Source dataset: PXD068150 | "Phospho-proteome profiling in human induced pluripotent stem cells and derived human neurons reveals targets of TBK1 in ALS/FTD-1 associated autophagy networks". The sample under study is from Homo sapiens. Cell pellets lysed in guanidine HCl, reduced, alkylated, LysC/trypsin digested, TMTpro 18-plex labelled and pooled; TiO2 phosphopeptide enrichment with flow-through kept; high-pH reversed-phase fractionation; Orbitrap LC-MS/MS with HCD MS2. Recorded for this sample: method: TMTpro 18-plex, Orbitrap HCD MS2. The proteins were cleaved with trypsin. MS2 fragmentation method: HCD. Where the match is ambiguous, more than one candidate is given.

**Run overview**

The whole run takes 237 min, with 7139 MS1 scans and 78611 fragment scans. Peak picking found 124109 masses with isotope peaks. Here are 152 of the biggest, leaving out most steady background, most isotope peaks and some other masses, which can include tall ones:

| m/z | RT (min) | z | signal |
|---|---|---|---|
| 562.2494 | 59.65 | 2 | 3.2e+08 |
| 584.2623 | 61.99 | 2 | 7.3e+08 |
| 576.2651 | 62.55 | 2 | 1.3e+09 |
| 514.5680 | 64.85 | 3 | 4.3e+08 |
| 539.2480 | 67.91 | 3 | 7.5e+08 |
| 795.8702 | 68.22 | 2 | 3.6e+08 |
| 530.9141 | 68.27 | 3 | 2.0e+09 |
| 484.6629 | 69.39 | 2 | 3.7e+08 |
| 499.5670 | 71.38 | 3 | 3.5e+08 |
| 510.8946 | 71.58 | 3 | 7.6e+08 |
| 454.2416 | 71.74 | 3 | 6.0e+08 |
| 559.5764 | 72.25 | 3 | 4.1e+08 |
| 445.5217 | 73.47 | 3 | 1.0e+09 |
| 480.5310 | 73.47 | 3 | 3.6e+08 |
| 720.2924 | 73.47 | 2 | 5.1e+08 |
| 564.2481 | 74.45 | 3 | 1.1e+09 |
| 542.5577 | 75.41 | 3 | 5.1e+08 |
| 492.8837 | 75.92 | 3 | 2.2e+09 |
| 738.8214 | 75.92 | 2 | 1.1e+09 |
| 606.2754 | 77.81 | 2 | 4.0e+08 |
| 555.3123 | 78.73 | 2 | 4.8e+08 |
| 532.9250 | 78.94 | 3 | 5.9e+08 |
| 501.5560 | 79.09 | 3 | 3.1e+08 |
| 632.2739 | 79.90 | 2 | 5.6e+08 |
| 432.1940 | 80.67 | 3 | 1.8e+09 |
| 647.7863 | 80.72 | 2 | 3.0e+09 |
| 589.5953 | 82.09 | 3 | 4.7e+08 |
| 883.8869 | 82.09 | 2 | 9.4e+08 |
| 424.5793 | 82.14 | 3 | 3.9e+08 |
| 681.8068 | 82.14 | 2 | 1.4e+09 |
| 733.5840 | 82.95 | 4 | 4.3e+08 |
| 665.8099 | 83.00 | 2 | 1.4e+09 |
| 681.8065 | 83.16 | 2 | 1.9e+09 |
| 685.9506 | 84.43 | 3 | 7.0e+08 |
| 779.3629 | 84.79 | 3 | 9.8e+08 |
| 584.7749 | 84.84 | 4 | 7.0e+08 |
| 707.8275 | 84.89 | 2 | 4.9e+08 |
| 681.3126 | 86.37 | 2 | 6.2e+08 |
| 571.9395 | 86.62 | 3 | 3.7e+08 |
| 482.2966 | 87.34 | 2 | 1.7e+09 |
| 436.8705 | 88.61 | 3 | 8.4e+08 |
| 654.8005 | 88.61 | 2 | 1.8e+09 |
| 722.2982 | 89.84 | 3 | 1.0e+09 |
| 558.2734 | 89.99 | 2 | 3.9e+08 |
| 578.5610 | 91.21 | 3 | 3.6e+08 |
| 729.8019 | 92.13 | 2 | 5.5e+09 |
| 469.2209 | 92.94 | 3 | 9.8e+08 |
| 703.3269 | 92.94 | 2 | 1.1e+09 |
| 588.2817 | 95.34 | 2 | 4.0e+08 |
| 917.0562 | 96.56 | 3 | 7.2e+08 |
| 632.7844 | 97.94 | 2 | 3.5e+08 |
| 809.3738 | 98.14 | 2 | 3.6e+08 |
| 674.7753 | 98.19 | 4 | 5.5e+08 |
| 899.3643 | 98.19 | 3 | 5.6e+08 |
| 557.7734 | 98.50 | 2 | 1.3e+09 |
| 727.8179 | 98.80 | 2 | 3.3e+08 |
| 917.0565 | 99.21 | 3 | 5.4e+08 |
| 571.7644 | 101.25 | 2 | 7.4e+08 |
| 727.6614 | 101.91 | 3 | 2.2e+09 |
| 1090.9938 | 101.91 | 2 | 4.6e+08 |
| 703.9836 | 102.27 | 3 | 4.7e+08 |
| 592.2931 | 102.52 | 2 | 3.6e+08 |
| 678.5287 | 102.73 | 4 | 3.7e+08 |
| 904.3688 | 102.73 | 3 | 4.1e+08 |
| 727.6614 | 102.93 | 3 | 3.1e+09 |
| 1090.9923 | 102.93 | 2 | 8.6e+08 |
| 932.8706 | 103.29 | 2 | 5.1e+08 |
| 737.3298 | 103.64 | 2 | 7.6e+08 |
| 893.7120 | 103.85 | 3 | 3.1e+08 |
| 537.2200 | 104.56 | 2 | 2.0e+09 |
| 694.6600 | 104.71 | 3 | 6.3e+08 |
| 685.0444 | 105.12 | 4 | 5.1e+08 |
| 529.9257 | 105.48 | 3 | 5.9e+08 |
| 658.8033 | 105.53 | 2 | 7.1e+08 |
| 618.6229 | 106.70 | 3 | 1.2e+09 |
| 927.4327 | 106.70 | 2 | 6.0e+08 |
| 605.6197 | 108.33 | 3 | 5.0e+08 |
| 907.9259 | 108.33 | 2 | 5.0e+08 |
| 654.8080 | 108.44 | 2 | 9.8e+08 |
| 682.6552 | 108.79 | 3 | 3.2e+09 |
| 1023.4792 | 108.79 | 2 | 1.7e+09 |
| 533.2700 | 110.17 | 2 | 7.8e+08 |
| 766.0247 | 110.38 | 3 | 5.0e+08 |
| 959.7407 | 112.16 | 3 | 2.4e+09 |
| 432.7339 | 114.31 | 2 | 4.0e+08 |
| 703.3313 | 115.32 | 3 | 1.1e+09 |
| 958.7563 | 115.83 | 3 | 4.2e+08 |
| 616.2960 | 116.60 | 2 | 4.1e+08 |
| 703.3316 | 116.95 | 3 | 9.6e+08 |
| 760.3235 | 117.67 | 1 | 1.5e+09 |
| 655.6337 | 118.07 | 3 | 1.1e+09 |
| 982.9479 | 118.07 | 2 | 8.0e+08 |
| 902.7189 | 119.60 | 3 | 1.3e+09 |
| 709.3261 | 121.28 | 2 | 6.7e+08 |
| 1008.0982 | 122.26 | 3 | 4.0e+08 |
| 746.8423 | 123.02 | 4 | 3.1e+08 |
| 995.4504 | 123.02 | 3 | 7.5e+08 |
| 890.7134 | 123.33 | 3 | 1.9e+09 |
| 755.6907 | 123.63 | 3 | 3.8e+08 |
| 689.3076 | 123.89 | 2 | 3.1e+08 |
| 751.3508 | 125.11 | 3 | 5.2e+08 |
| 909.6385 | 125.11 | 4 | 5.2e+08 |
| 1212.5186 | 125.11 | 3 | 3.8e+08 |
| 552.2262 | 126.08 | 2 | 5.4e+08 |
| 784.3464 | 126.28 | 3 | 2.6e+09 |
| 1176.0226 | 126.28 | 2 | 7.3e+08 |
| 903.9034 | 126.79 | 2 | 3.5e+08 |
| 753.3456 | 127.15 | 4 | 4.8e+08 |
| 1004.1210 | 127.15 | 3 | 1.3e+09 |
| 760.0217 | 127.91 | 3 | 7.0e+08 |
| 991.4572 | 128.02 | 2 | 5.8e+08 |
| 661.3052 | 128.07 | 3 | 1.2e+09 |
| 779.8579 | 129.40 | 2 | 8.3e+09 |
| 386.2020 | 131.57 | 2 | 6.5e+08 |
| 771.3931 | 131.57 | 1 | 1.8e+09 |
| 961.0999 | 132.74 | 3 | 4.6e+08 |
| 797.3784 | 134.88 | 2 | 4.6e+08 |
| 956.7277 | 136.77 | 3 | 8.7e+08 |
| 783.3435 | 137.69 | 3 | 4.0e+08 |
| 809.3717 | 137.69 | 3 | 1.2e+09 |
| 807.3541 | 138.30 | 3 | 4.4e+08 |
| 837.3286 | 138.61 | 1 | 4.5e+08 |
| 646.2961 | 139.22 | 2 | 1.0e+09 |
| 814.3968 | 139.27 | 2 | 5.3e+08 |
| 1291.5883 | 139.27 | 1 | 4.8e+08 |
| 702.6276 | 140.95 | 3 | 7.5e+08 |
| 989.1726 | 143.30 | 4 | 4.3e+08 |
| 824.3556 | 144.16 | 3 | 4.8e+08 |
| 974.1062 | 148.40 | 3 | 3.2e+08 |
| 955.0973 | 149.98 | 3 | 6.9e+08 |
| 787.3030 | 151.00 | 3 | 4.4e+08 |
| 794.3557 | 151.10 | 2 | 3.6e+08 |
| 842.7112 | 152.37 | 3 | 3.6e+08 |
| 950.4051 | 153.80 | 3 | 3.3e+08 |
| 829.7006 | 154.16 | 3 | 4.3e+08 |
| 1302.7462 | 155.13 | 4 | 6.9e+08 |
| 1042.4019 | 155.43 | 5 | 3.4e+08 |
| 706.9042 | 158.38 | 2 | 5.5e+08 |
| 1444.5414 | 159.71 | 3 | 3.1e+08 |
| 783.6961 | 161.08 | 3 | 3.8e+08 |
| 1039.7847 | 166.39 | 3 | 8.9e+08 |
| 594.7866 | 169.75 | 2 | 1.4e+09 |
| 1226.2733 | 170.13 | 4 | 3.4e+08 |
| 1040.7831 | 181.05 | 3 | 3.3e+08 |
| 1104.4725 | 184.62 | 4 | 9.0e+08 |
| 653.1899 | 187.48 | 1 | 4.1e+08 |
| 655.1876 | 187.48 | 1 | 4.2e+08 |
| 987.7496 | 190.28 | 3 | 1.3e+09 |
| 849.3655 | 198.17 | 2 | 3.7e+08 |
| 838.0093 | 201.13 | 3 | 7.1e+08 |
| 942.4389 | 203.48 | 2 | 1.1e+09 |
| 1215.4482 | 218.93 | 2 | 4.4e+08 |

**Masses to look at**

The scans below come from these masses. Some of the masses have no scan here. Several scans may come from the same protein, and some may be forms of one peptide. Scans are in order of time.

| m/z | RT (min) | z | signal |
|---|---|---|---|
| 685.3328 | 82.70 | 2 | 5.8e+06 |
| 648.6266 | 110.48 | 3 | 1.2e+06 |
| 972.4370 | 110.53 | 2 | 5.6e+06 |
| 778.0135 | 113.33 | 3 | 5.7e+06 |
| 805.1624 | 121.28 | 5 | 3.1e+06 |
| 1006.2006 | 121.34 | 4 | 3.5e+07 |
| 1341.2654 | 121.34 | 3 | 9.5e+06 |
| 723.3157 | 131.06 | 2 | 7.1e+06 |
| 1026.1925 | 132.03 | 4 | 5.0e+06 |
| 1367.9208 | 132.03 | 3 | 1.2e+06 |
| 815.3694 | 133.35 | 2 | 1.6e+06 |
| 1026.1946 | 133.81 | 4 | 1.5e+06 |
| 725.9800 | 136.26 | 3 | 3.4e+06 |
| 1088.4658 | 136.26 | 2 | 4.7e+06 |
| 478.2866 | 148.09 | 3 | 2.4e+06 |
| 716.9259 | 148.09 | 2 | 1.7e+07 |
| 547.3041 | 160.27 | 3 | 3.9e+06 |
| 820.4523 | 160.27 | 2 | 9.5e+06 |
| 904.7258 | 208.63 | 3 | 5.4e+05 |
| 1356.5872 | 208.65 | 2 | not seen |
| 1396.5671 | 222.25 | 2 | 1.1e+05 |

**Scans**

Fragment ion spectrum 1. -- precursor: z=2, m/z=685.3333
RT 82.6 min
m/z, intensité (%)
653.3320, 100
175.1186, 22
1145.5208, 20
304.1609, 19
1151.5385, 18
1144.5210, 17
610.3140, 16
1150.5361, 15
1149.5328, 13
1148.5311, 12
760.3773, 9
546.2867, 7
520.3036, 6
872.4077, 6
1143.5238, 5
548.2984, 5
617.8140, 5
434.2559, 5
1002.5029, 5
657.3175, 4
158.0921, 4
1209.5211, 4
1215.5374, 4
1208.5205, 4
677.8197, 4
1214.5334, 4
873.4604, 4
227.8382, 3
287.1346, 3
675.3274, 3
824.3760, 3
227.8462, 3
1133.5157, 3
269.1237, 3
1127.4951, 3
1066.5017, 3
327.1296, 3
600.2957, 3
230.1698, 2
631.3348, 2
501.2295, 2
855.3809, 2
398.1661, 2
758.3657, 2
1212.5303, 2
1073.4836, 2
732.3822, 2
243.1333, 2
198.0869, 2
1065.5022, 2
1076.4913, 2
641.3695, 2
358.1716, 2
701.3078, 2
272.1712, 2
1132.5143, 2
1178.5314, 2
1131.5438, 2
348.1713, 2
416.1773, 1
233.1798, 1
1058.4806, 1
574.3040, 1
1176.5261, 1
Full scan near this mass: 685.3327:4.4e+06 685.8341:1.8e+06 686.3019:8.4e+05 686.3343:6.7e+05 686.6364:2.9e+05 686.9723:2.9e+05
Rank 1: [TMTpro]-ENM[Oxidation]EIEER
Confidence in the match: secure
Alternative assignments: n/a
Protein: SWI/SNF-related matrix-associated actin-dependent regulator of chromatin subfamily A member 1 (SMARCA1, P28370)
Marked peaks:
y1: 175.1186
y2: 304.1609
y4: 546.2867
y5: 675.3274
b1: 434.2559
b2: 548.2984
b4: 824.3760
b6: 1066.5017
y1-NH3: 158.0921
y2-NH3: 287.1346
y3-NH3: 416.1773
y5-H2O: 657.3175
y6-CH4SO: 758.3657
y7-CH4SO: 872.4077
b3-CH4SO: 631.3348
b4-CH4SO: 760.3773
b5-CH4SO: 873.4604
b6-CH4SO: 1002.5029
b7-CH4SO: 1131.5438
a2: 520.3036
prec-CH4SO^2: 653.3320

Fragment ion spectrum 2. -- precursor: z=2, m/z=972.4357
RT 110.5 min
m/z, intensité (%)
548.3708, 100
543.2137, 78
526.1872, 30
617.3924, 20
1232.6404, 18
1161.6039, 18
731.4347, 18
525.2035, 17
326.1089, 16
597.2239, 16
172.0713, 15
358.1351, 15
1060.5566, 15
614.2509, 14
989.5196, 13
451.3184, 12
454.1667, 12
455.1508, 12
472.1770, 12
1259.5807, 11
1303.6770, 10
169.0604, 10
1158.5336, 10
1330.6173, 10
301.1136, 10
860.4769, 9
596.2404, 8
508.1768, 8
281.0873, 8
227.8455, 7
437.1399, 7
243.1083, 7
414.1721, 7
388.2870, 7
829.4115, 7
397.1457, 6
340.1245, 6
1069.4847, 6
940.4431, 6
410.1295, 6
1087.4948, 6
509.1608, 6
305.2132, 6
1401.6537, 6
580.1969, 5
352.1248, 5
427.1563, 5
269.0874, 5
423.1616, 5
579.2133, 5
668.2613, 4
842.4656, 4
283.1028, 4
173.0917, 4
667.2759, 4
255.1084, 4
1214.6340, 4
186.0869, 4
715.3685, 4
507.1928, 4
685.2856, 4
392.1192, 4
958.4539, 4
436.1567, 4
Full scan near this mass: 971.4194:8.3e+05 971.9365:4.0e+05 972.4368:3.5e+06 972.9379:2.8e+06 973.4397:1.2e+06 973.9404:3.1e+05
Rank 1: [Acetyl]-SGNGNAAATAEENS[Phospho]PK[TMTpro]
Confidence in the match: secure
Alternative assignments: n/a
Protein: Porphobilinogen deaminase (HMBS, P08397)
Marked peaks:
y1: 451.3184
y2: 548.3708
y3: 715.3685
y4: 829.4115
y5: 958.4539
y6: 1087.4948
y7: 1158.5336
y8: 1259.5807
y9: 1330.6173
y10: 1401.6537
b3: 301.1136
b4: 358.1351
b5: 472.1770
b6: 543.2137
b7: 614.2509
b8: 685.2856
y3-H3PO4: 617.3924
y4-H3PO4: 731.4347
y5-H3PO4: 860.4769
y5-H2O: 940.4431
y6-H3PO4: 989.5196
y6-H2O: 1069.4847
y7-H3PO4: 1060.5566
y8-H3PO4: 1161.6039
y9-H3PO4: 1232.6404
y10-H3PO4: 1303.6770
b2-H2O: 169.0604
b3-H2O: 283.1028
b4-H2O: 340.1245
b5-H2O: 454.1667
b5-NH3: 455.1508
b6-H2O: 525.2035
b6-NH3: 526.1872
b7-H2O: 596.2404
b7-NH3: 597.2239
b8-H2O: 667.2759
b8-NH3: 668.2613
internal GN: 172.0713
internal AT: 173.0917
internal NA: 186.0869
internal GNA: 243.1083
cleaved tag: 305.2132

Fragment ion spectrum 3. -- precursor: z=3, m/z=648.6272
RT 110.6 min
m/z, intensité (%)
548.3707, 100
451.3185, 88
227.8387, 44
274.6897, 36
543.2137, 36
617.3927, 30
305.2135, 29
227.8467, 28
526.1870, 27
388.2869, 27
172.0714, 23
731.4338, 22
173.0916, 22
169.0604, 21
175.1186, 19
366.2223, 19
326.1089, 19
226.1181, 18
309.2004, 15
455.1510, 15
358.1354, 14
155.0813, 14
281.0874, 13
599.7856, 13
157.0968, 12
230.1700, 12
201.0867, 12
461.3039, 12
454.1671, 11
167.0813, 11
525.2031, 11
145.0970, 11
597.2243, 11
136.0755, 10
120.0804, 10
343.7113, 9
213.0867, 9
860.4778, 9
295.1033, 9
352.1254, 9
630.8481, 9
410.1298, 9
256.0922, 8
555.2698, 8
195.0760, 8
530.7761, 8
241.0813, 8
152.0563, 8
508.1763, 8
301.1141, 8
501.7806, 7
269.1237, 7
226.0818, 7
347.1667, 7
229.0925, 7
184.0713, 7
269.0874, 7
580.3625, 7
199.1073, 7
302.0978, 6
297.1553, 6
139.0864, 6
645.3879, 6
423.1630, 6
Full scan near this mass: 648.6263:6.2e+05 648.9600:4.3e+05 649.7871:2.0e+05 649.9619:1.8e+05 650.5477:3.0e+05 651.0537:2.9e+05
The same neutral mass as scan 2, at another charge and at about the same time. Shared peaks include that scan's b3, b4, b6, y1 and y2.
Rank 1: [Acetyl]-SGNGNAAATAEENS[Phospho]PK[TMTpro]
Confidence in the match: secure
Alternative assignments: n/a
Protein: Porphobilinogen deaminase (HMBS, P08397)
Marked peaks:
y1: 451.3185
y2: 548.3707
y2^2: 274.6897
b3: 301.1141
b4: 358.1354
b6: 543.2137
y3-H3PO4: 617.3927
y3-H3PO4^2: 309.2004
y4-H3PO4: 731.4338
y4-H3PO4^2: 366.2223
y5-H3PO4: 860.4778
b2-H2O: 169.0604
b5-H2O: 454.1671
b5-NH3: 455.1510
b6-H2O: 525.2031
b6-NH3: 526.1870
b7-NH3: 597.2243
internal AT-CO: 145.0970
internal AT-H2O: 155.0813
internal GN: 172.0714
internal AT: 173.0916
internal AE: 201.0867
internal GNG: 229.0925
cleaved tag: 305.2135

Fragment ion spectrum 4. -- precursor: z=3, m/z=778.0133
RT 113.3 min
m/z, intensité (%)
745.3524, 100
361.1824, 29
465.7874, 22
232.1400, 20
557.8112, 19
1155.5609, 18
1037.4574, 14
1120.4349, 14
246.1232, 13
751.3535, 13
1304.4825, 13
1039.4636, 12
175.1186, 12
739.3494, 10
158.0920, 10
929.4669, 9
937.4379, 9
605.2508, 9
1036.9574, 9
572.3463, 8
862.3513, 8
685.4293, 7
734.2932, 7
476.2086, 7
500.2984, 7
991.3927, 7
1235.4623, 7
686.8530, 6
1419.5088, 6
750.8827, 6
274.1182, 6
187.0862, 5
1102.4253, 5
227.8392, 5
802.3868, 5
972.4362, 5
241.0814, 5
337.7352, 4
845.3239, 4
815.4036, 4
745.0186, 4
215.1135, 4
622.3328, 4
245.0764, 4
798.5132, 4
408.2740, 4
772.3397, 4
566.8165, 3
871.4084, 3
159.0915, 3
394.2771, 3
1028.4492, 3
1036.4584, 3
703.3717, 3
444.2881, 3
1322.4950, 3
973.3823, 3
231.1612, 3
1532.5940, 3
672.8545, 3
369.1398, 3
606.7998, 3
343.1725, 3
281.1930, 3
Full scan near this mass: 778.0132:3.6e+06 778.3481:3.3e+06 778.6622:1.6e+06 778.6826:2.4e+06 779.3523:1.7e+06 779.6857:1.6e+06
Rank 1: [TMTpro]-RQLLDS[Phospho]DEEQEEDEGR
Confidence in the match: secure
Alternative assignments: n/a
Protein: Protein timeless homolog (TIMELESS, Q9UNS1)
Marked peaks:
y1: 175.1186
y2: 232.1400
y3: 361.1824
y4: 476.2086
y5: 605.2508
y6: 734.2932
y7: 862.3513
y8: 991.3927
y9: 1120.4349
y10: 1235.4623
b1^2: 231.1612
b4^2: 408.2740
b5^2: 465.7874
b7^2: 606.7998
y1-NH3: 158.0920
y2-NH3: 215.1135
y3-H2O: 343.1725
y7-NH3: 845.3239
y8-H2O: 973.3823
y9-H2O: 1102.4253
y11-H3PO4: 1304.4825
y12-H3PO4: 1419.5088
y13-H3PO4: 1532.5940
b2-NH3: 572.3463
b3-NH3: 685.4293
b4-NH3: 798.5132
b6-H3PO4^2: 500.2984
b7-H3PO4^2: 557.8112
b8-H3PO4^2: 622.3328
b9-H3PO4^2: 686.8530
b10-H3PO4^2: 750.8827
b11-H3PO4^2: 815.4036
b13-H3PO4^2: 937.4379
prec-H3PO4^3: 745.3524
prec-NH3^3: 772.3397
internal DE: 245.0764

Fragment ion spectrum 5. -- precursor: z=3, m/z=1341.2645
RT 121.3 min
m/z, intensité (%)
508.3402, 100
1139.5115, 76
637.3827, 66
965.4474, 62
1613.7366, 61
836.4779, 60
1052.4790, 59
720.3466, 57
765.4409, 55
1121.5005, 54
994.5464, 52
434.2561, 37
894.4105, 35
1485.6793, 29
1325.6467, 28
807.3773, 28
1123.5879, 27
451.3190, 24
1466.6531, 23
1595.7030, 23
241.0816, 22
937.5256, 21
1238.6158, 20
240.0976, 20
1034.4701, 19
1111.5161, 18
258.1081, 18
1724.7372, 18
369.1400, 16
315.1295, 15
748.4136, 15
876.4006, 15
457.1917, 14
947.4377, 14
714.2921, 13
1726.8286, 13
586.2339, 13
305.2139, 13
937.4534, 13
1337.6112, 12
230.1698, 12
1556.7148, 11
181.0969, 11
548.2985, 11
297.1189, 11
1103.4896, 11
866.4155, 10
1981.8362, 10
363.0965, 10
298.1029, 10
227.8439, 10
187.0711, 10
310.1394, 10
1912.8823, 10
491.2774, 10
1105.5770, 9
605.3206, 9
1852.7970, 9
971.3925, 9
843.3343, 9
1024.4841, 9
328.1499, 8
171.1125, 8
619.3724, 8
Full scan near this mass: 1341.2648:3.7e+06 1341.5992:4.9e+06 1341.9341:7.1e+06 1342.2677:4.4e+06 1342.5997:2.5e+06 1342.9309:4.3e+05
Rank 1: [TMTpro]-EGGGDSSASSPTEEEQEQGEIGAC[Carbamidomethyl]SDEGTAQEGK[TMTpro]
Confidence in the match: secure
Alternative assignments: n/a
Protein: MARCKS-related protein (MARCKSL1, P49006)
Marked peaks:
y1: 451.3190
y2: 508.3402
y3: 637.3827
y4: 765.4409
y5: 836.4779
y6: 937.5256
y7: 994.5464
y8: 1123.5879
y9: 1238.6158
y10: 1325.6467
y11: 1485.6793
y12: 1556.7148
y13: 1613.7366
y14: 1726.8286
y16: 1912.8823
b1: 434.2561
b2: 491.2774
b3: 548.2985
b4: 605.3206
b5: 720.3466
b6: 807.3773
b7: 894.4105
b8: 965.4474
b9: 1052.4790
b10: 1139.5115
b12: 1337.6112
b13: 1466.6531
b14: 1595.7030
b15: 1724.7372
b16: 1852.7970
b17: 1981.8362
y3-H2O: 619.3724
y4-NH3: 748.4136
y8-H2O: 1105.5770
b7-H2O: 876.4006
b8-H2O: 947.4377
b9-H2O: 1034.4701
b10-H2O: 1121.5005
a7: 866.4155
a8: 937.4534
a9: 1024.4841
a10: 1111.5161
internal IG: 171.1125
internal GE: 187.0711
internal EQ-H2O: 240.0976
internal EQ: 258.1081
internal EQG-H2O: 297.1189
internal PTE-H2O: 310.1394
internal EQG: 315.1295
internal PTE: 328.1499
internal C[Carbamidomethyl]SD: 363.0965
internal PTEE: 457.1917
internal PTEEE: 586.2339
internal PTEEEQ: 714.2921
cleaved tag: 305.2139

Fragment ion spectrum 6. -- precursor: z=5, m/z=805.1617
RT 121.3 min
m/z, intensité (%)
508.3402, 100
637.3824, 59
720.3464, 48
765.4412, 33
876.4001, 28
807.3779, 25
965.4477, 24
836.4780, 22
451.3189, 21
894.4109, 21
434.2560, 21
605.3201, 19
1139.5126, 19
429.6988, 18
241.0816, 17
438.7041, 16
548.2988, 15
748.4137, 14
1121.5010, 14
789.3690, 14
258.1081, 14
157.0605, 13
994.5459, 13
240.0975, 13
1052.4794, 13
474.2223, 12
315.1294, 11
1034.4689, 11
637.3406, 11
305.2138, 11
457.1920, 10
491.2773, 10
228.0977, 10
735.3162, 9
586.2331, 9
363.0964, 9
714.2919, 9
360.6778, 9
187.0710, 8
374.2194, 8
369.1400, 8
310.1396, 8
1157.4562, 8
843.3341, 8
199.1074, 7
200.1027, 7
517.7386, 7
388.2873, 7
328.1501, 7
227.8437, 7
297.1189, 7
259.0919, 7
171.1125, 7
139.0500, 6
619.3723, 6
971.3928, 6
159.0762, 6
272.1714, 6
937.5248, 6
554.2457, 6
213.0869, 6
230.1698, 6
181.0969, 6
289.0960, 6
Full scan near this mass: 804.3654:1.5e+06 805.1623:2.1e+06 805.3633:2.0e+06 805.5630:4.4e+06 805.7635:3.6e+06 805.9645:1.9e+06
Same neutral mass as scan 5, in a different charge state and at about the same time. Recurring here: that scan's b10, y1, y2, y3, y4, y5, y6 and y7.
Rank 1: [TMTpro]-EGGGDSSASSPTEEEQEQGEIGAC[Carbamidomethyl]SDEGTAQEGK[TMTpro]
Confidence in the match: secure
Alternative assignments: n/a
Protein: MARCKS-related protein (MARCKSL1, P49006)
Marked peaks:
y1: 451.3189
y2: 508.3402
y3: 637.3824
y4: 765.4412
y5: 836.4780
y6: 937.5248
y7: 994.5459
b1: 434.2560
b2: 491.2773
b3: 548.2988
b4: 605.3201
b5: 720.3464
b6: 807.3779
b7: 894.4109
b8: 965.4477
b9: 1052.4794
b10: 1139.5126
y3-H2O: 619.3723
y4-NH3: 748.4137
y4-H2O^2: 374.2194
b6-H2O: 789.3690
b7-H2O: 876.4001
b9-H2O: 1034.4689
b10-H2O: 1121.5010
internal SA: 159.0762
internal IG: 171.1125
internal PT-H2O: 181.0969
internal GE: 187.0710
internal PT: 199.1074
internal AQ: 200.1027
internal EQ-H2O: 240.0975
internal EE-H2O: 241.0816
internal EQ: 258.1081
internal EE: 259.0919
internal GAC[Carbamidomethyl]: 289.0960
internal EQG-H2O: 297.1189
internal PTE-H2O: 310.1396
internal EQG: 315.1294
internal PTE: 328.1501
internal C[Carbamidomethyl]SD: 363.0964
internal PTEE: 457.1920
internal PTEEE: 586.2331
internal PTEEEQ: 714.2919
cleaved tag: 305.2138

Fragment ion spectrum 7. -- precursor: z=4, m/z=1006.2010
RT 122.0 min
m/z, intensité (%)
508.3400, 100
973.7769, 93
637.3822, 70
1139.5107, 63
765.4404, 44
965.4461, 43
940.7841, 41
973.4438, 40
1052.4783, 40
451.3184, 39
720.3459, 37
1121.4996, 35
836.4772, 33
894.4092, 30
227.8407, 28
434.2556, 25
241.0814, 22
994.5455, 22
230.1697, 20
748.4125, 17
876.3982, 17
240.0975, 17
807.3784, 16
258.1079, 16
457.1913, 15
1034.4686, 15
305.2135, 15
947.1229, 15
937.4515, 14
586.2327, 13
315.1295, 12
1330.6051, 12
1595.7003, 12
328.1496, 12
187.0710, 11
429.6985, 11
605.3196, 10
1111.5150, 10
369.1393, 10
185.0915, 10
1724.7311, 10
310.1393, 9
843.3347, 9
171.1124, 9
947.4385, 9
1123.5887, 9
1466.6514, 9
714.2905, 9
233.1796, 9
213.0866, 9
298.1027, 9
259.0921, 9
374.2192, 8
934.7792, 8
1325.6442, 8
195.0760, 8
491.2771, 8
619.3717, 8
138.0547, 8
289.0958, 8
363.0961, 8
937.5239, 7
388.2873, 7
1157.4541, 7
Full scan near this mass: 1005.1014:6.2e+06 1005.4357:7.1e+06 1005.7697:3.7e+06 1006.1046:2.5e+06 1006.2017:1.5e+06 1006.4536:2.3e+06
The same neutral mass as scan 6, in a different charge state. Shared peaks include scan 6's b10, y1, y2, y3, y4, y5, y6 and y7.
Rank 1: [TMTpro]-EGGGDSSASSPTEEEQEQGEIGAC[Carbamidomethyl]SDEGTAQEGK[TMTpro]
Confidence in the match: secure
Alternative assignments: n/a
Protein: MARCKS-related protein (MARCKSL1, P49006)
Marked peaks:
y1: 451.3184
y2: 508.3400
y3: 637.3822
y4: 765.4404
y5: 836.4772
y6: 937.5239
y7: 994.5455
y8: 1123.5887
y10: 1325.6442
b1: 434.2556
b2: 491.2771
b4: 605.3196
b5: 720.3459
b6: 807.3784
b7: 894.4092
b8: 965.4461
b9: 1052.4783
b10: 1139.5107
b13: 1466.6514
b14: 1595.7003
b15: 1724.7311
y3-H2O: 619.3717
y4-NH3: 748.4125
y4-H2O^2: 374.2192
b7-H2O: 876.3982
b8-H2O: 947.4385
b9-H2O: 1034.4686
b10-H2O: 1121.4996
a8: 937.4515
a10: 1111.5150
internal IG: 171.1124
internal SP: 185.0915
internal GE: 187.0710
internal EQ-H2O: 240.0975
internal EE-H2O: 241.0814
internal EQ: 258.1079
internal EE: 259.0921
internal GAC[Carbamidomethyl]: 289.0958
internal PTE-H2O: 310.1393
internal EQG: 315.1295
internal PTE: 328.1496
internal C[Carbamidomethyl]SD: 363.0961
internal PTEE: 457.1913
internal PTEEE: 586.2327
internal PTEEEQ: 714.2905
cleaved tag: 305.2135

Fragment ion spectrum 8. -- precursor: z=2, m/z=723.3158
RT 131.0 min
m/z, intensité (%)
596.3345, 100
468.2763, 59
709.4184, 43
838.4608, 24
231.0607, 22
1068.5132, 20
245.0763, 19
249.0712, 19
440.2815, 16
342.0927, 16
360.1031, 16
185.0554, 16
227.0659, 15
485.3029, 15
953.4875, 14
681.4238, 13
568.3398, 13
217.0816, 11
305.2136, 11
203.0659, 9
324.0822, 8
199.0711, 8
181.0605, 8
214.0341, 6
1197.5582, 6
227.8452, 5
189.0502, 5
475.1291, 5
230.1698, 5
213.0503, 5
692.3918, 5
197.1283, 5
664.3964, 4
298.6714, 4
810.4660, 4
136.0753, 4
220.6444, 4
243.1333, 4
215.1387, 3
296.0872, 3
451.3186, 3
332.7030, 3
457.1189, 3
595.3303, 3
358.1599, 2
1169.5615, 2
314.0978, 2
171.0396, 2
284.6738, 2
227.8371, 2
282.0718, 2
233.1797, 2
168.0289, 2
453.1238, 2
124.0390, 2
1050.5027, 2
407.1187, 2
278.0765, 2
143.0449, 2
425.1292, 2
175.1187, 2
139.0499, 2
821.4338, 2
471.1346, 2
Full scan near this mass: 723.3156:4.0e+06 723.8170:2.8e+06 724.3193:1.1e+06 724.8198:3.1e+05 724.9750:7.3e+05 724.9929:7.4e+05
Rank 1: [TMTpro]-YQIEDDEDD
Confidence in the match: secure
Alternative assignments: n/a
Protein: Protein timeless homolog (TIMELESS, Q9UNS1)
Marked peaks:
y2: 249.0712
b1: 468.2763
b2: 596.3345
b3: 709.4184
b4: 838.4608
b5: 953.4875
b6: 1068.5132
b7: 1197.5582
y2-H2O: 231.0607
y3-H2O: 360.1031
y4-H2O: 475.1291
b3-NH3: 692.3918
b4-NH3: 821.4338
b6-H2O: 1050.5027
a1: 440.2815
a2: 568.3398
a3: 681.4238
a4: 810.4660
a7: 1169.5615
internal IE-CO: 215.1387
internal ED-CO: 217.0816
internal ED-H2O: 227.0659
internal IE: 243.1333
internal ED: 245.0763
internal IED: 358.1599
Imm-Y: 136.0753
cleaved tag: 305.2136

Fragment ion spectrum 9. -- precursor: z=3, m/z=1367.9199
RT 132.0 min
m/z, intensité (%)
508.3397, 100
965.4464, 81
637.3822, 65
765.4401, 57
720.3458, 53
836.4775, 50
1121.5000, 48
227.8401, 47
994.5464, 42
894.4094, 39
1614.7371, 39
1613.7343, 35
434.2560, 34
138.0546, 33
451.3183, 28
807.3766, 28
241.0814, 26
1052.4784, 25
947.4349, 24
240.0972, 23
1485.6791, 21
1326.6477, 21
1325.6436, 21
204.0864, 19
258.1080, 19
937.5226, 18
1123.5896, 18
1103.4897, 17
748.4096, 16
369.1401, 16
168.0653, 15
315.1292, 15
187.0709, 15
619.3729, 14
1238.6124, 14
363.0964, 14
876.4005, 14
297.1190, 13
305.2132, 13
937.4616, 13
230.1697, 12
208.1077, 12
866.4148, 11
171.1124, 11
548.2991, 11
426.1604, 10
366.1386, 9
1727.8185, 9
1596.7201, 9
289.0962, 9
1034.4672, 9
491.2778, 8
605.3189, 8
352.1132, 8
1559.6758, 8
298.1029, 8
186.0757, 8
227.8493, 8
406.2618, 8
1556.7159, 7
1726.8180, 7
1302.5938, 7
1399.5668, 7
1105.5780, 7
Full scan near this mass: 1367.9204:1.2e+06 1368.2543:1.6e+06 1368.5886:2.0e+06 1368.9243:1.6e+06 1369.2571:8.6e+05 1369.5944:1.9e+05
Against scan 7, this peptide measures about 79.96 Da heavier. Shared peaks include that scan's y2, y3, y4, y5, y6, y7, y8 and y10.
Rank 1: [TMTpro]-EGGGDSSASS[Phospho]PTEEEQEQGEIGAC[Carbamidomethyl]SDEGTAQEGK[TMTpro]
Confidence in the match: probable
Alternative assignments: n/a
Protein: MARCKS-related protein (MARCKSL1, P49006)
Marked peaks:
y1: 451.3183
y2: 508.3397
y3: 637.3822
y4: 765.4401
y5: 836.4775
y6: 937.5226
y7: 994.5464
y8: 1123.5896
y9: 1238.6124
y10: 1325.6436
y11: 1485.6791
y12: 1556.7159
y13: 1613.7343
y14: 1726.8180
b1: 434.2560
b2: 491.2778
b3: 548.2991
b4: 605.3189
b5: 720.3458
b6: 807.3766
b7: 894.4094
b8: 965.4464
b9: 1052.4784
y3-H2O: 619.3729
y4-NH3: 748.4096
y8-H2O: 1105.5780
y13-NH3: 1596.7201
b7-H2O: 876.4005
b8-H2O: 947.4349
b9-H2O: 1034.4672
b10-H3PO4: 1121.5000
b12-H2O: 1399.5668
a1: 406.2618
a7: 866.4148
internal IG: 171.1124
internal GE: 187.0709
internal EQ-H2O: 240.0972
internal EQ: 258.1080
internal GAC[Carbamidomethyl]: 289.0962
internal EQG-H2O: 297.1190
internal EQG: 315.1292
internal C[Carbamidomethyl]SD: 363.0964
cleaved tag: 305.2132
y10 13C: 1326.6477
y13 13C: 1614.7371
y14 13C: 1727.8185

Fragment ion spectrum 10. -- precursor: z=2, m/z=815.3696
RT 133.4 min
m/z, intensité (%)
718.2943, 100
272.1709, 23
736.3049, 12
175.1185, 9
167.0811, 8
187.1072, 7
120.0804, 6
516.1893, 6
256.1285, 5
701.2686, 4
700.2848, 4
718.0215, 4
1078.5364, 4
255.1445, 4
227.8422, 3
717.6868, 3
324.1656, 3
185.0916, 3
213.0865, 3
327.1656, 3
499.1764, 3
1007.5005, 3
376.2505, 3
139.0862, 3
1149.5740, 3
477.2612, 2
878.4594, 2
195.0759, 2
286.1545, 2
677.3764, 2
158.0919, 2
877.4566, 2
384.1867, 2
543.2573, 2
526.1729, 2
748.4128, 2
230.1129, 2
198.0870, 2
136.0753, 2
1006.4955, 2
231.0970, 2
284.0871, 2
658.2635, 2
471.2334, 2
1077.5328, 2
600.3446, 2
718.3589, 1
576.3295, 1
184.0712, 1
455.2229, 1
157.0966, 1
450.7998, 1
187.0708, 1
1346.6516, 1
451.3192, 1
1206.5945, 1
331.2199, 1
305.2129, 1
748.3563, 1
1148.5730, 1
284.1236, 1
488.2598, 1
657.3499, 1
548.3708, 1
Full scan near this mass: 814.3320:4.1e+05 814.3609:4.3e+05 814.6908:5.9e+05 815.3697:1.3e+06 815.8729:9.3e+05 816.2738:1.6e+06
Rank 1: [TMTpro]-GDVTAEEAAGAS[Phospho]PA
Confidence in the match: probable
Alternative assignments: n/a
Protein: MARCKS-related protein (MARCKSL1, P49006)
Marked peaks:
y2: 187.1072
b2: 477.2612
b3: 576.3295
b4: 677.3764
b5: 748.4128
b6: 877.4566
b7: 1006.4955
b8: 1077.5328
b9: 1148.5730
y3-H3PO4: 256.1285
y4-H3PO4: 327.1656
y5-H3PO4: 384.1867
y6-H3PO4: 455.2229
cleaved tag: 305.2129
b6 13C: 878.4594

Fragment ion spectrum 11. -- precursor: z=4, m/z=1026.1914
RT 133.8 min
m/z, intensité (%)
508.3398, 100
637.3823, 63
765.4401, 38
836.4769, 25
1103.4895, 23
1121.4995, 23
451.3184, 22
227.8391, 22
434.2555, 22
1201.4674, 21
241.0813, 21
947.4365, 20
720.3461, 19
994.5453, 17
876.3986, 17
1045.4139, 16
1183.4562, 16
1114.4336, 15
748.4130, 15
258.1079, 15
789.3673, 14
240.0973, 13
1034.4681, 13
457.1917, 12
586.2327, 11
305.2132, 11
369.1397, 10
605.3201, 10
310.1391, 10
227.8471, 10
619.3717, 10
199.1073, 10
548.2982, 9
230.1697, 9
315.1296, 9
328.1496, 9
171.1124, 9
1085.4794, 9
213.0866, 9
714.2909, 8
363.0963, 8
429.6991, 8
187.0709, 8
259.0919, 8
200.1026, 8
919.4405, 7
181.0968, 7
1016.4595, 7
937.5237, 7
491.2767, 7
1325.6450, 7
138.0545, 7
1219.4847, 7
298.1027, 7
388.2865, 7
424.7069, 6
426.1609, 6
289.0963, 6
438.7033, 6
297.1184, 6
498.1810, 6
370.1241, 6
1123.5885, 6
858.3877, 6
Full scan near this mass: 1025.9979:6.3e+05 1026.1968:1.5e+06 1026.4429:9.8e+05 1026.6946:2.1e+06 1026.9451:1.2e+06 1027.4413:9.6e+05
The same neutral mass as scan 9, at another charge, but 2 min later. A modification may sit on another residue here, which would move the fragments between the two sites. Recurring here: scan 9's y2, y3, y4, y5, y6, y7, y8 and y10.
Rank 1: [TMTpro]-EGGGDS[Phospho]SASSPTEEEQEQGEIGAC[Carbamidomethyl]SDEGTAQEGK[TMTpro]
Confidence in the match: favoured
Alternative assignments: [TMTpro]-EGGGDSS[Phospho]ASSPTEEEQEQGEIGAC[Carbamidomethyl]SDEGTAQEGK[TMTpro] (outside chance)
Localization is not certain.
Protein: MARCKS-related protein (MARCKSL1, P49006)
Marked peaks (best match):
y1: 451.3184
y2: 508.3398
y3: 637.3823
y4: 765.4401
y5: 836.4769
y6: 937.5237
y7: 994.5453
y8: 1123.5885
y10: 1325.6450
b1: 434.2555
b2: 491.2767
b3: 548.2982
b4: 605.3201
b5: 720.3461
b8: 1045.4139
b10: 1219.4847
y3-H2O: 619.3717
y4-NH3: 748.4130
b6-H3PO4: 789.3673
b7-H3PO4: 876.3986
b8-H3PO4: 947.4365
b9-H3PO4: 1034.4681
b9-H2O: 1114.4336
b10-H3PO4: 1121.4995
b10-H2O: 1201.4674
internal IG: 171.1124
internal PT-H2O: 181.0968
internal GE: 187.0709
internal PT: 199.1073
internal AQ: 200.1026
internal EQ-H2O: 240.0973
internal EE-H2O: 241.0813
internal EQ: 258.1079
internal EE: 259.0919
internal GAC[Carbamidomethyl]: 289.0963
internal EQG-H2O: 297.1184
internal PTE-H2O: 310.1391
internal EQG: 315.1296
internal PTE: 328.1496
internal C[Carbamidomethyl]SD: 363.0963
internal PTEE: 457.1917
internal PTEEE: 586.2327
internal PTEEEQ: 714.2909
cleaved tag: 305.2132

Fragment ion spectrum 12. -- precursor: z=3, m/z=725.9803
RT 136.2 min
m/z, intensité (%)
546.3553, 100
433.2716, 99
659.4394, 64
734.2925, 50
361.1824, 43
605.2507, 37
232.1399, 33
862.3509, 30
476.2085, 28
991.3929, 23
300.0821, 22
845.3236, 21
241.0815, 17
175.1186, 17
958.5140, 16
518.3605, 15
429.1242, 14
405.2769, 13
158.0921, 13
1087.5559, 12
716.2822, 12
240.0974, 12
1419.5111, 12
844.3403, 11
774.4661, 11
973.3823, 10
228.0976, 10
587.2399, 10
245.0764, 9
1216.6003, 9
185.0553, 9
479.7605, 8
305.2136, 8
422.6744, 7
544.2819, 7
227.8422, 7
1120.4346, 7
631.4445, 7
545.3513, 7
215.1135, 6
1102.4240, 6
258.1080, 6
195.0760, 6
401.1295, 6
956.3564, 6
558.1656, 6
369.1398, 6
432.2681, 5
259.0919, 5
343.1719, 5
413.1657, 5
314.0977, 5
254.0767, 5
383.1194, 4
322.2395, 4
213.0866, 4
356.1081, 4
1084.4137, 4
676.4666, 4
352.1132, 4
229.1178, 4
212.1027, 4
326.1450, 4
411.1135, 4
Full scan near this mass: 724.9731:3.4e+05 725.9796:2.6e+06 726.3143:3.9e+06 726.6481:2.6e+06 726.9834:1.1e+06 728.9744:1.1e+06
Relative to scan 4, the neutral mass is about 156.10 Da lighter. Shared peaks include scan 4's y2, y3, y4, y5, y6, y7, y8 and y9.
Rank 1: [TMTpro]-QLLDS[Phospho]DEEQEEDEGR
Confidence in the match: secure
Alternative assignments: n/a
Protein: Protein timeless homolog (TIMELESS, Q9UNS1)
Marked peaks:
y1: 175.1186
y2: 232.1399
y3: 361.1824
y4: 476.2085
y5: 605.2507
y6: 734.2925
y7: 862.3509
y8: 991.3929
y9: 1120.4346
b1: 433.2716
b2: 546.3553
b3: 659.4394
b4: 774.4661
y1-NH3: 158.0921
y2-NH3: 215.1135
y3-H2O: 343.1719
y5-H2O: 587.2399
y6-H2O: 716.2822
y7-H2O: 844.3403
y7-NH3: 845.3236
y7-H2O^2: 422.6744
y8-H2O: 973.3823
y9-H2O: 1102.4240
y12-H3PO4: 1419.5111
b6-H3PO4: 958.5140
b7-H3PO4: 1087.5559
b8-H3PO4: 1216.6003
a1: 405.2769
a2: 518.3605
a3: 631.4445
internal LD: 229.1178
internal EQ-H2O: 240.0974
internal EE-H2O: 241.0815
internal DE: 245.0764
internal EQ: 258.1080
internal EE: 259.0919
cleaved tag: 305.2136

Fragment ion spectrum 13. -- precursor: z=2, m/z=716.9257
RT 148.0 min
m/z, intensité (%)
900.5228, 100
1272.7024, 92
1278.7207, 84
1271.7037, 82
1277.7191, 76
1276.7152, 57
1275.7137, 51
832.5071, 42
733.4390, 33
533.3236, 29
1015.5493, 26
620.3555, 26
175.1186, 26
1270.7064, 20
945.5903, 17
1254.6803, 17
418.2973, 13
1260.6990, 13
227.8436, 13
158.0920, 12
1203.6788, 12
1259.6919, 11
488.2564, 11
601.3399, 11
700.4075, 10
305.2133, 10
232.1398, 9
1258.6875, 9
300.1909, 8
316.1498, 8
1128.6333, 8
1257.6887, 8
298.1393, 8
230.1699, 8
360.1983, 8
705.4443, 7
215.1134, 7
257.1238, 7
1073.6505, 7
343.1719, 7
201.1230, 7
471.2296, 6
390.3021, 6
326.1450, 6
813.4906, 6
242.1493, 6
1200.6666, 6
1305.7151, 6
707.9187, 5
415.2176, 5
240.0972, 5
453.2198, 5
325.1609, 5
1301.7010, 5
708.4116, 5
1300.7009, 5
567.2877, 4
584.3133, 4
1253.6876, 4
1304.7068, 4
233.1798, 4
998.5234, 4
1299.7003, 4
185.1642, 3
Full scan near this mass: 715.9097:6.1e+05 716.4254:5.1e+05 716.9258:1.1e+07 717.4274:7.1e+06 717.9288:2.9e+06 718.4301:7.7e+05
Rank 1: [TMTpro]-LDSIVIQQGR
Confidence in the match: secure
Alternative assignments: n/a
Protein: SWI/SNF-related matrix-associated actin-dependent regulator of chromatin subfamily A member 1 (SMARCA1, P28370) (or a close relative)
Marked peaks:
y1: 175.1186
y2: 232.1398
y3: 360.1983
y4: 488.2564
y5: 601.3399
y6: 700.4075
y7: 813.4906
y8: 900.5228
y9: 1015.5493
b1: 418.2973
b2: 533.3236
b3: 620.3555
b4: 733.4390
b5: 832.5071
b6: 945.5903
b7: 1073.6505
y1-NH3: 158.0920
y2-NH3: 215.1134
y3-NH3: 343.1719
y4-NH3: 471.2296
y5-NH3: 584.3133
y9-NH3: 998.5234
a1: 390.3021
a4: 705.4443
prec-H2O^2: 707.9187
prec-NH3^2: 708.4116
internal DSI-H2O: 298.1393
internal SIV: 300.1909
internal DSI: 316.1498
internal DSIV: 415.2176
cleaved tag: 305.2133

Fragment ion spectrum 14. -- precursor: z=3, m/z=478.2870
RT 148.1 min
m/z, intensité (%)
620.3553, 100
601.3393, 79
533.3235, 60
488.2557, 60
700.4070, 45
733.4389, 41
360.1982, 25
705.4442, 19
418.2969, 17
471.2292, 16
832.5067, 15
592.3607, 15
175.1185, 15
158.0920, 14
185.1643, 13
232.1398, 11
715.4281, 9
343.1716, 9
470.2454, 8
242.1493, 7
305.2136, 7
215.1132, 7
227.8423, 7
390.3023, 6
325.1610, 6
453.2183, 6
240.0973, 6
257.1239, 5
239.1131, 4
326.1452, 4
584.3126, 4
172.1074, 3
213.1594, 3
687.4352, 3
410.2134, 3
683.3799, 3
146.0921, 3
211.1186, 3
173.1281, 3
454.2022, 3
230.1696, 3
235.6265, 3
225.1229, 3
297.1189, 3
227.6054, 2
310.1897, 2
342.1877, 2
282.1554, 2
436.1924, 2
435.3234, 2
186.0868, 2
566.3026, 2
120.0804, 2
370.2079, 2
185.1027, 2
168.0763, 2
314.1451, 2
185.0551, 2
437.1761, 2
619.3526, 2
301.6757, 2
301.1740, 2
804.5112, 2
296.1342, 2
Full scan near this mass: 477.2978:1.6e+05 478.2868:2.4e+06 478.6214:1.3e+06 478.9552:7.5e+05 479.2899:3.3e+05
The same neutral mass as scan 13, at another charge and at about the same time. The peaks in common include scan 13's b4, b5, y1, y2, y3, y4, y5 and y6.
Rank 1: [TMTpro]-LDSIVIQQGR
Confidence in the match: secure
Alternative assignments: n/a
Protein: SWI/SNF-related matrix-associated actin-dependent regulator of chromatin subfamily A member 1 (SMARCA1, P28370) (or a close relative)
Marked peaks:
y1: 175.1185
y2: 232.1398
y3: 360.1982
y4: 488.2557
y5: 601.3393
y5^2: 301.1740
y6: 700.4070
b1: 418.2969
b2: 533.3235
b3: 620.3553
b4: 733.4389
b5: 832.5067
y1-NH3: 158.0920
y2-NH3: 215.1132
y3-H2O: 342.1877
y3-NH3: 343.1716
y4-H2O: 470.2454
y4-NH3: 471.2292
y5-NH3: 584.3126
y6-NH3: 683.3799
b4-H2O: 715.4281
a1: 390.3023
a3: 592.3607
a4: 705.4442
a5: 804.5112
internal IV-CO: 185.1643
internal QG: 186.0868
internal IV: 213.1594
internal IQ: 242.1493
internal QQ: 257.1239
internal QQG: 314.1451
internal IQQ: 370.2079
cleaved tag: 305.2136

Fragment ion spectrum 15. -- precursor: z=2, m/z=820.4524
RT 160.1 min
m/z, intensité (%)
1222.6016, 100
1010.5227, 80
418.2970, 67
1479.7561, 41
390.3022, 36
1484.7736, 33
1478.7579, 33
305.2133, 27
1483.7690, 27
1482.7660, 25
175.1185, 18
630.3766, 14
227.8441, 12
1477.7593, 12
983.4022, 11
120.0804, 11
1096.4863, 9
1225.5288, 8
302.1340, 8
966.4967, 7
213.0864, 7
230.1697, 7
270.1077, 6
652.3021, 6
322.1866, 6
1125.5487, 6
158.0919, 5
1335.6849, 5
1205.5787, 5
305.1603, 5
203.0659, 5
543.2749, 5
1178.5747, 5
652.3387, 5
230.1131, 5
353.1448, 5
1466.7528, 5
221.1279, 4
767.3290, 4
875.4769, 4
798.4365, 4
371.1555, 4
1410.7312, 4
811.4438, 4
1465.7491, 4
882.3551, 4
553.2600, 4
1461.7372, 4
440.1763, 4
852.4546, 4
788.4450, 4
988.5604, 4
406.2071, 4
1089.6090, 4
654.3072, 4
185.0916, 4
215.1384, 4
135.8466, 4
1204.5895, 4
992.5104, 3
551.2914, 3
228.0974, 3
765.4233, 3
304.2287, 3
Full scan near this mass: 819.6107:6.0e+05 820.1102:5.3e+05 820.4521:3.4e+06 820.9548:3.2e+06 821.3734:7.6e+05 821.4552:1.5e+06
Rank 1: [TMTpro]-LPDGTSLTQTFR
Confidence in the match: secure
Alternative assignments: n/a
Protein: UBX domain-containing protein 1 (UBXN1, Q04323)
Marked peaks:
y1: 175.1185
y2: 322.1866
y4: 551.2914
y5: 652.3387
y6: 765.4233
y7: 852.4546
y9: 1010.5227
y10: 1125.5487
y11: 1222.6016
b1: 418.2970
b3: 630.3766
b5: 788.4450
b6: 875.4769
b7: 988.5604
b8: 1089.6090
y1-NH3: 158.0919
y2-NH3: 305.1603
y3-NH3: 406.2071
y9-H2O: 992.5104
y11-H2O: 1204.5895
y11-NH3: 1205.5787
a1: 390.3022
prec-H2O^2: 811.4438
internal PD-CO: 185.0916
internal PD: 213.0864
internal LT: 215.1384
internal TQ: 230.1131
internal PDG: 270.1077
internal PDGT: 371.1555
Imm-F: 120.0804
cleaved tag: 305.2133

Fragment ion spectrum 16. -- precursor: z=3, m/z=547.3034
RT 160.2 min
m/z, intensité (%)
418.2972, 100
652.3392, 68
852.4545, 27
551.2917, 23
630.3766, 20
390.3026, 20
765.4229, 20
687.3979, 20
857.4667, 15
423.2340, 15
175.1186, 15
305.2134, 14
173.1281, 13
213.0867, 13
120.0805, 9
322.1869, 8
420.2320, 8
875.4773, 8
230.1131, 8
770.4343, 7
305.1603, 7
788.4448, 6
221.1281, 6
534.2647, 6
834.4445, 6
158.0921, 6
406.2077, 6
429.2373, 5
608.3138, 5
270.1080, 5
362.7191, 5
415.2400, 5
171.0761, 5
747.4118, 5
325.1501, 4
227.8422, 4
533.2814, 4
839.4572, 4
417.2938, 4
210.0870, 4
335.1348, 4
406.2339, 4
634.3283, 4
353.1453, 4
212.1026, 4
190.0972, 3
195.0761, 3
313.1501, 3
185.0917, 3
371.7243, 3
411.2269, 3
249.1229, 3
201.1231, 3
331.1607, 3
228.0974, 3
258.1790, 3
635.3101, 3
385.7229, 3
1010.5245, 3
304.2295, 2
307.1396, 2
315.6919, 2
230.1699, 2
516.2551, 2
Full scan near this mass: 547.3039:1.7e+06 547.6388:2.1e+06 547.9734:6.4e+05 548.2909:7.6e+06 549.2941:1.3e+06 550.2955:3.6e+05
Same neutral mass as scan 15, in a different charge state and at about the same time. Shared peaks include that scan's b6, y1, y2, y4, y5, y6, y7 and y9.
Rank 1: [TMTpro]-LPDGTSLTQTFR
Confidence in the match: secure
Alternative assignments: n/a
Protein: UBX domain-containing protein 1 (UBXN1, Q04323)
Marked peaks:
y1: 175.1186
y2: 322.1869
y3: 423.2340
y4: 551.2917
y5: 652.3392
y6: 765.4229
y7: 852.4545
y9: 1010.5245
b1: 418.2972
b3: 630.3766
b4: 687.3979
b5: 788.4448
b6: 875.4773
y1-NH3: 158.0921
y2-NH3: 305.1603
y3-NH3: 406.2077
y4-H2O: 533.2814
y4-NH3: 534.2647
y5-H2O: 634.3283
y5-NH3: 635.3101
y6-H2O: 747.4118
y7-H2O: 834.4445
b5-H2O: 770.4343
b6-H2O: 857.4667
a1: 390.3026
internal SL-CO: 173.1281
internal PD-CO: 185.0917
internal SL: 201.1231
internal TQ-H2O: 212.1026
internal PD: 213.0867
internal TF-CO: 221.1281
internal TQ: 230.1131
internal TF: 249.1229
internal PDG: 270.1080
internal TQT-H2O: 313.1501
internal TQT: 331.1607
Imm-F: 120.0805
cleaved tag: 305.2134

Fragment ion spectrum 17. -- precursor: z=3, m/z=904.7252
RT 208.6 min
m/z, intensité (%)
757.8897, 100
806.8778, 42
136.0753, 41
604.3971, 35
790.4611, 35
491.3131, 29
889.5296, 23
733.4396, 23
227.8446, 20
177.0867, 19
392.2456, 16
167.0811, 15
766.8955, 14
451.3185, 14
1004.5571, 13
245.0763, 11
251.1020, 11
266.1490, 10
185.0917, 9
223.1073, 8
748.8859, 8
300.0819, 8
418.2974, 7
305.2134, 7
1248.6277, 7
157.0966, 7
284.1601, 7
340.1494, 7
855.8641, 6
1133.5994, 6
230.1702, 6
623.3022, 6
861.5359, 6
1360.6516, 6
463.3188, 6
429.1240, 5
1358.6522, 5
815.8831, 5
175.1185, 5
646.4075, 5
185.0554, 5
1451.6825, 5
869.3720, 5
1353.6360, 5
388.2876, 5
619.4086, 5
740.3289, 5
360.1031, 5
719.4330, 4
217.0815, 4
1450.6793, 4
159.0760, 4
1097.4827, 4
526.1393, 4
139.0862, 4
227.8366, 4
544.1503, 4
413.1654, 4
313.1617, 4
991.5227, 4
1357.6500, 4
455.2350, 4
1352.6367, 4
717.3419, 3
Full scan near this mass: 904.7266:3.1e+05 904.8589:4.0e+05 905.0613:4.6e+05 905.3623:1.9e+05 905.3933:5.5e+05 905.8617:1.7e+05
Rank 1: [TMTpro]-SVIEGVDEDSDIS[Phospho]DDEPSVYSA
Confidence in the match: probable
Alternative assignments: [TMTpro]-SVIEGVDEDSDISDDEPS[Phospho]VYSA (outside chance)
Localization is not certain.
Protein: Lysosomal cobalamin transport escort protein LMBD1 (LMBRD1, Q9NUN5)
Marked peaks (best match):
y2: 177.0867
y3: 340.1494
y6: 623.3022
b1: 392.2456
b2: 491.3131
b3: 604.3971
b4: 733.4396
b5: 790.4611
b6: 889.5296
b7: 1004.5571
b8: 1133.5994
b9: 1248.6277
b11: 1450.6793
y2-H2O: 159.0760
a2: 463.3188
a6: 861.5359
internal PSV-H2O: 266.1490
internal PSV: 284.1601
internal DED: 360.1031
Imm-Y: 136.0753
cleaved tag: 305.2134
b11 13C: 1451.6825

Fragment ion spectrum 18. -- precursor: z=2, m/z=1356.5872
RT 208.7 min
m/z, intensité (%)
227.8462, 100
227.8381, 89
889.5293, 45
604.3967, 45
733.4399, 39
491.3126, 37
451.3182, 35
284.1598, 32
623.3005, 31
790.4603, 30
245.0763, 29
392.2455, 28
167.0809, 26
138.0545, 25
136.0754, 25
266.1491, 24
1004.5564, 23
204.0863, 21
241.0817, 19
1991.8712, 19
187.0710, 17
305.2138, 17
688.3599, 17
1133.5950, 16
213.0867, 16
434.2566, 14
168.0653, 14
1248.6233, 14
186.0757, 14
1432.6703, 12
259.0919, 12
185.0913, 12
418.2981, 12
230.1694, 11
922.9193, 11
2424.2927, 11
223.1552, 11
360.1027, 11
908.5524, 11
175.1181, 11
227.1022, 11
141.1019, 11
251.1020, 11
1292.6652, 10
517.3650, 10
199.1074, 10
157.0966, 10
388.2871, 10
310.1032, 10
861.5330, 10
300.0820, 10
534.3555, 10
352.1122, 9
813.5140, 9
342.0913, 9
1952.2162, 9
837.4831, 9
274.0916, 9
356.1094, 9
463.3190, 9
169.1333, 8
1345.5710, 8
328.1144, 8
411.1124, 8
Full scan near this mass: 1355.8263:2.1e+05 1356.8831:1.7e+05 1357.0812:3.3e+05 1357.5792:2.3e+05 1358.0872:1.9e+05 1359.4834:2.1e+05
The same neutral mass as scan 17, at another charge and at about the same time. A modification may sit on another residue here, which would move the fragments between the two sites. Recurring here: scan 17's b3, b4, b5, b6, b7, b8, b9 and y6.
Rank 1: [TMTpro]-SVIEGVDEDS[Phospho]DISDDEPSVYSA
Confidence in the match: favoured
Alternative assignments: [TMTpro]-SVIEGVDEDSDIS[Phospho]DDEPSVYSA (outside chance)
Localization is not certain.
Protein: Lysosomal cobalamin transport escort protein LMBD1 (LMBRD1, Q9NUN5)
Marked peaks (best match):
y6: 623.3005
b1: 392.2455
b2: 491.3126
b3: 604.3967
b4: 733.4399
b5: 790.4603
b6: 889.5293
b7: 1004.5564
b8: 1133.5950
b9: 1248.6233
b11-H3PO4: 1432.6703
b16-H3PO4: 1991.8712
a2: 463.3190
a6: 861.5330
internal PSV-H2O: 266.1491
internal PSV: 284.1598
internal DED-H2O: 342.0913
internal DED: 360.1027
Imm-Y: 136.0754
cleaved tag: 305.2138

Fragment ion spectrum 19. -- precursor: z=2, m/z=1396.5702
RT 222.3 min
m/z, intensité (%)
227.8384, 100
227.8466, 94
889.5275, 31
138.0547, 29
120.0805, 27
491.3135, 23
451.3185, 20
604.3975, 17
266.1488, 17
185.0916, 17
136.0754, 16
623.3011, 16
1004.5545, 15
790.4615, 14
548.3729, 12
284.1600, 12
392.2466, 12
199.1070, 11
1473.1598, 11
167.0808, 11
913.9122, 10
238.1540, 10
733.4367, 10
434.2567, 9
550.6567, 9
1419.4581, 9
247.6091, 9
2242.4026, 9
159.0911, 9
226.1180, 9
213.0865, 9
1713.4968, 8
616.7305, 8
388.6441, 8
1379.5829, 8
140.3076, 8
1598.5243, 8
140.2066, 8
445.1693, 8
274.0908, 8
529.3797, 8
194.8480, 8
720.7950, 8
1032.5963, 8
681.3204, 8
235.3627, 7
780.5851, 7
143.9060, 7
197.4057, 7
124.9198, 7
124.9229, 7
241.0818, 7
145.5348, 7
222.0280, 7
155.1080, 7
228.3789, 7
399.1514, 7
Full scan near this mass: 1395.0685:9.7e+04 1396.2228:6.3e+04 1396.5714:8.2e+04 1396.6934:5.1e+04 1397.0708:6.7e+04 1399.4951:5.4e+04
Compared with scan 17, the neutral mass is about 79.97 Da heavier. Recurring here: scan 17's b1, b2, b3, b4, b5, b6, b7 and y6.
Rank 1: [TMTpro]-SVIEGVDEDS[Phospho]DIS[Phospho]DDEPSVYSA
Confidence in the match: probable
Alternative assignments: n/a
Protein: Lysosomal cobalamin transport escort protein LMBD1 (LMBRD1, Q9NUN5)
Marked peaks:
y6: 623.3011
b1: 392.2466
b2: 491.3135
b3: 604.3975
b4: 733.4367
b5: 790.4615
b6: 889.5275
b7: 1004.5545
Imm-Y: 136.0754

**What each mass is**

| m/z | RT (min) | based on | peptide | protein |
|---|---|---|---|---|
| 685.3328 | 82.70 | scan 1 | [TMTpro]-ENM[Oxidation]EIEER | SMARCA1 |
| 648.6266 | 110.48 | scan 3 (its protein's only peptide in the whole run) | [Acetyl]-SGNGNAAATAEENS[Phospho]PK[TMTpro] | HMBS (rests on one peptide) |
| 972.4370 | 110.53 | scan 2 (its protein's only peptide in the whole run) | [Acetyl]-SGNGNAAATAEENS[Phospho]PK[TMTpro] | HMBS (rests on one peptide) |
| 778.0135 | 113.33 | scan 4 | [TMTpro]-RQLLDS[Phospho]DEEQEEDEGR | TIMELESS |
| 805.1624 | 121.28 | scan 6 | [TMTpro]-EGGGDSSASSPTEEEQEQGEIGAC[Carbamidomethyl]SDEGTAQEGK[TMTpro] | MARCKSL1 |
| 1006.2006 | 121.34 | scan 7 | [TMTpro]-EGGGDSSASSPTEEEQEQGEIGAC[Carbamidomethyl]SDEGTAQEGK[TMTpro] | MARCKSL1 |
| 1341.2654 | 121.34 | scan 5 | [TMTpro]-EGGGDSSASSPTEEEQEQGEIGAC[Carbamidomethyl]SDEGTAQEGK[TMTpro] | MARCKSL1 |
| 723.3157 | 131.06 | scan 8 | [TMTpro]-YQIEDDEDD | TIMELESS |
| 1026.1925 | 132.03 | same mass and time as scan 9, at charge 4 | [TMTpro]-EGGGDSSASS[Phospho]PTEEEQEQGEIGAC[Carbamidomethyl]SDEGTAQEGK[TMTpro] | MARCKSL1 |
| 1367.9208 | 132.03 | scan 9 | [TMTpro]-EGGGDSSASS[Phospho]PTEEEQEQGEIGAC[Carbamidomethyl]SDEGTAQEGK[TMTpro] | MARCKSL1 |
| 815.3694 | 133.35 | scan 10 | [TMTpro]-GDVTAEEAAGAS[Phospho]PA | MARCKSL1 |
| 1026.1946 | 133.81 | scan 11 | [TMTpro]-EGGGDS[Phospho]SASSPTEEEQEQGEIGAC[Carbamidomethyl]SDEGTAQEGK[TMTpro] (site uncertain) | MARCKSL1 |
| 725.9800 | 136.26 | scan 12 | [TMTpro]-QLLDS[Phospho]DEEQEEDEGR | TIMELESS |
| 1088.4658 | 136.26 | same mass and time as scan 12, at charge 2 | [TMTpro]-QLLDS[Phospho]DEEQEEDEGR | TIMELESS |
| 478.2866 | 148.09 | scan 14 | [TMTpro]-LDSIVIQQGR | SMARCA1 (or a close relative) |
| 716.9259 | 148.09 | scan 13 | [TMTpro]-LDSIVIQQGR | SMARCA1 (or a close relative) |
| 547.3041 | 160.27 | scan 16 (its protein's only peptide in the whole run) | [TMTpro]-LPDGTSLTQTFR | UBXN1 (rests on one peptide) |
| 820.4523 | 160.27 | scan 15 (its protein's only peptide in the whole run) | [TMTpro]-LPDGTSLTQTFR | UBXN1 (rests on one peptide) |
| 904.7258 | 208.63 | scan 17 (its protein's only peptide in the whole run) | [TMTpro]-SVIEGVDEDSDIS[Phospho]DDEPSVYSA (site uncertain) | LMBRD1 (rests on one peptide) |
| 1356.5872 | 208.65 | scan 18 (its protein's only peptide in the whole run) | [TMTpro]-SVIEGVDEDS[Phospho]DISDDEPSVYSA (site uncertain) | LMBRD1 (rests on one peptide) |
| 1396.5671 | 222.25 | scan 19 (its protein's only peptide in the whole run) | [TMTpro]-SVIEGVDEDS[Phospho]DIS[Phospho]DDEPSVYSA | LMBRD1 (rests on one peptide) |

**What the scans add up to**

- Scans 1, 13 and 14: 2 peptides of SWI/SNF-related matrix-associated actin-dependent regulator of chromatin subfamily A member 1 (SMARCA1, P28370). These scans cover residues 630-639 and 1014-1021 of its 1042 residues. 1 of the peptides could also come from a close relative.
- Scans 4, 8 and 12: 3 peptides of Protein timeless homolog (TIMELESS, Q9UNS1). These scans cover residues 1168-1183 and 1200-1208 of its 1208 residues.
- Scans 5, 6, 7, 9, 10 and 11: 2 peptides of MARCKS-related protein (MARCKSL1, P49006). These scans cover residues 11-24 and 111-144 of its 195 residues.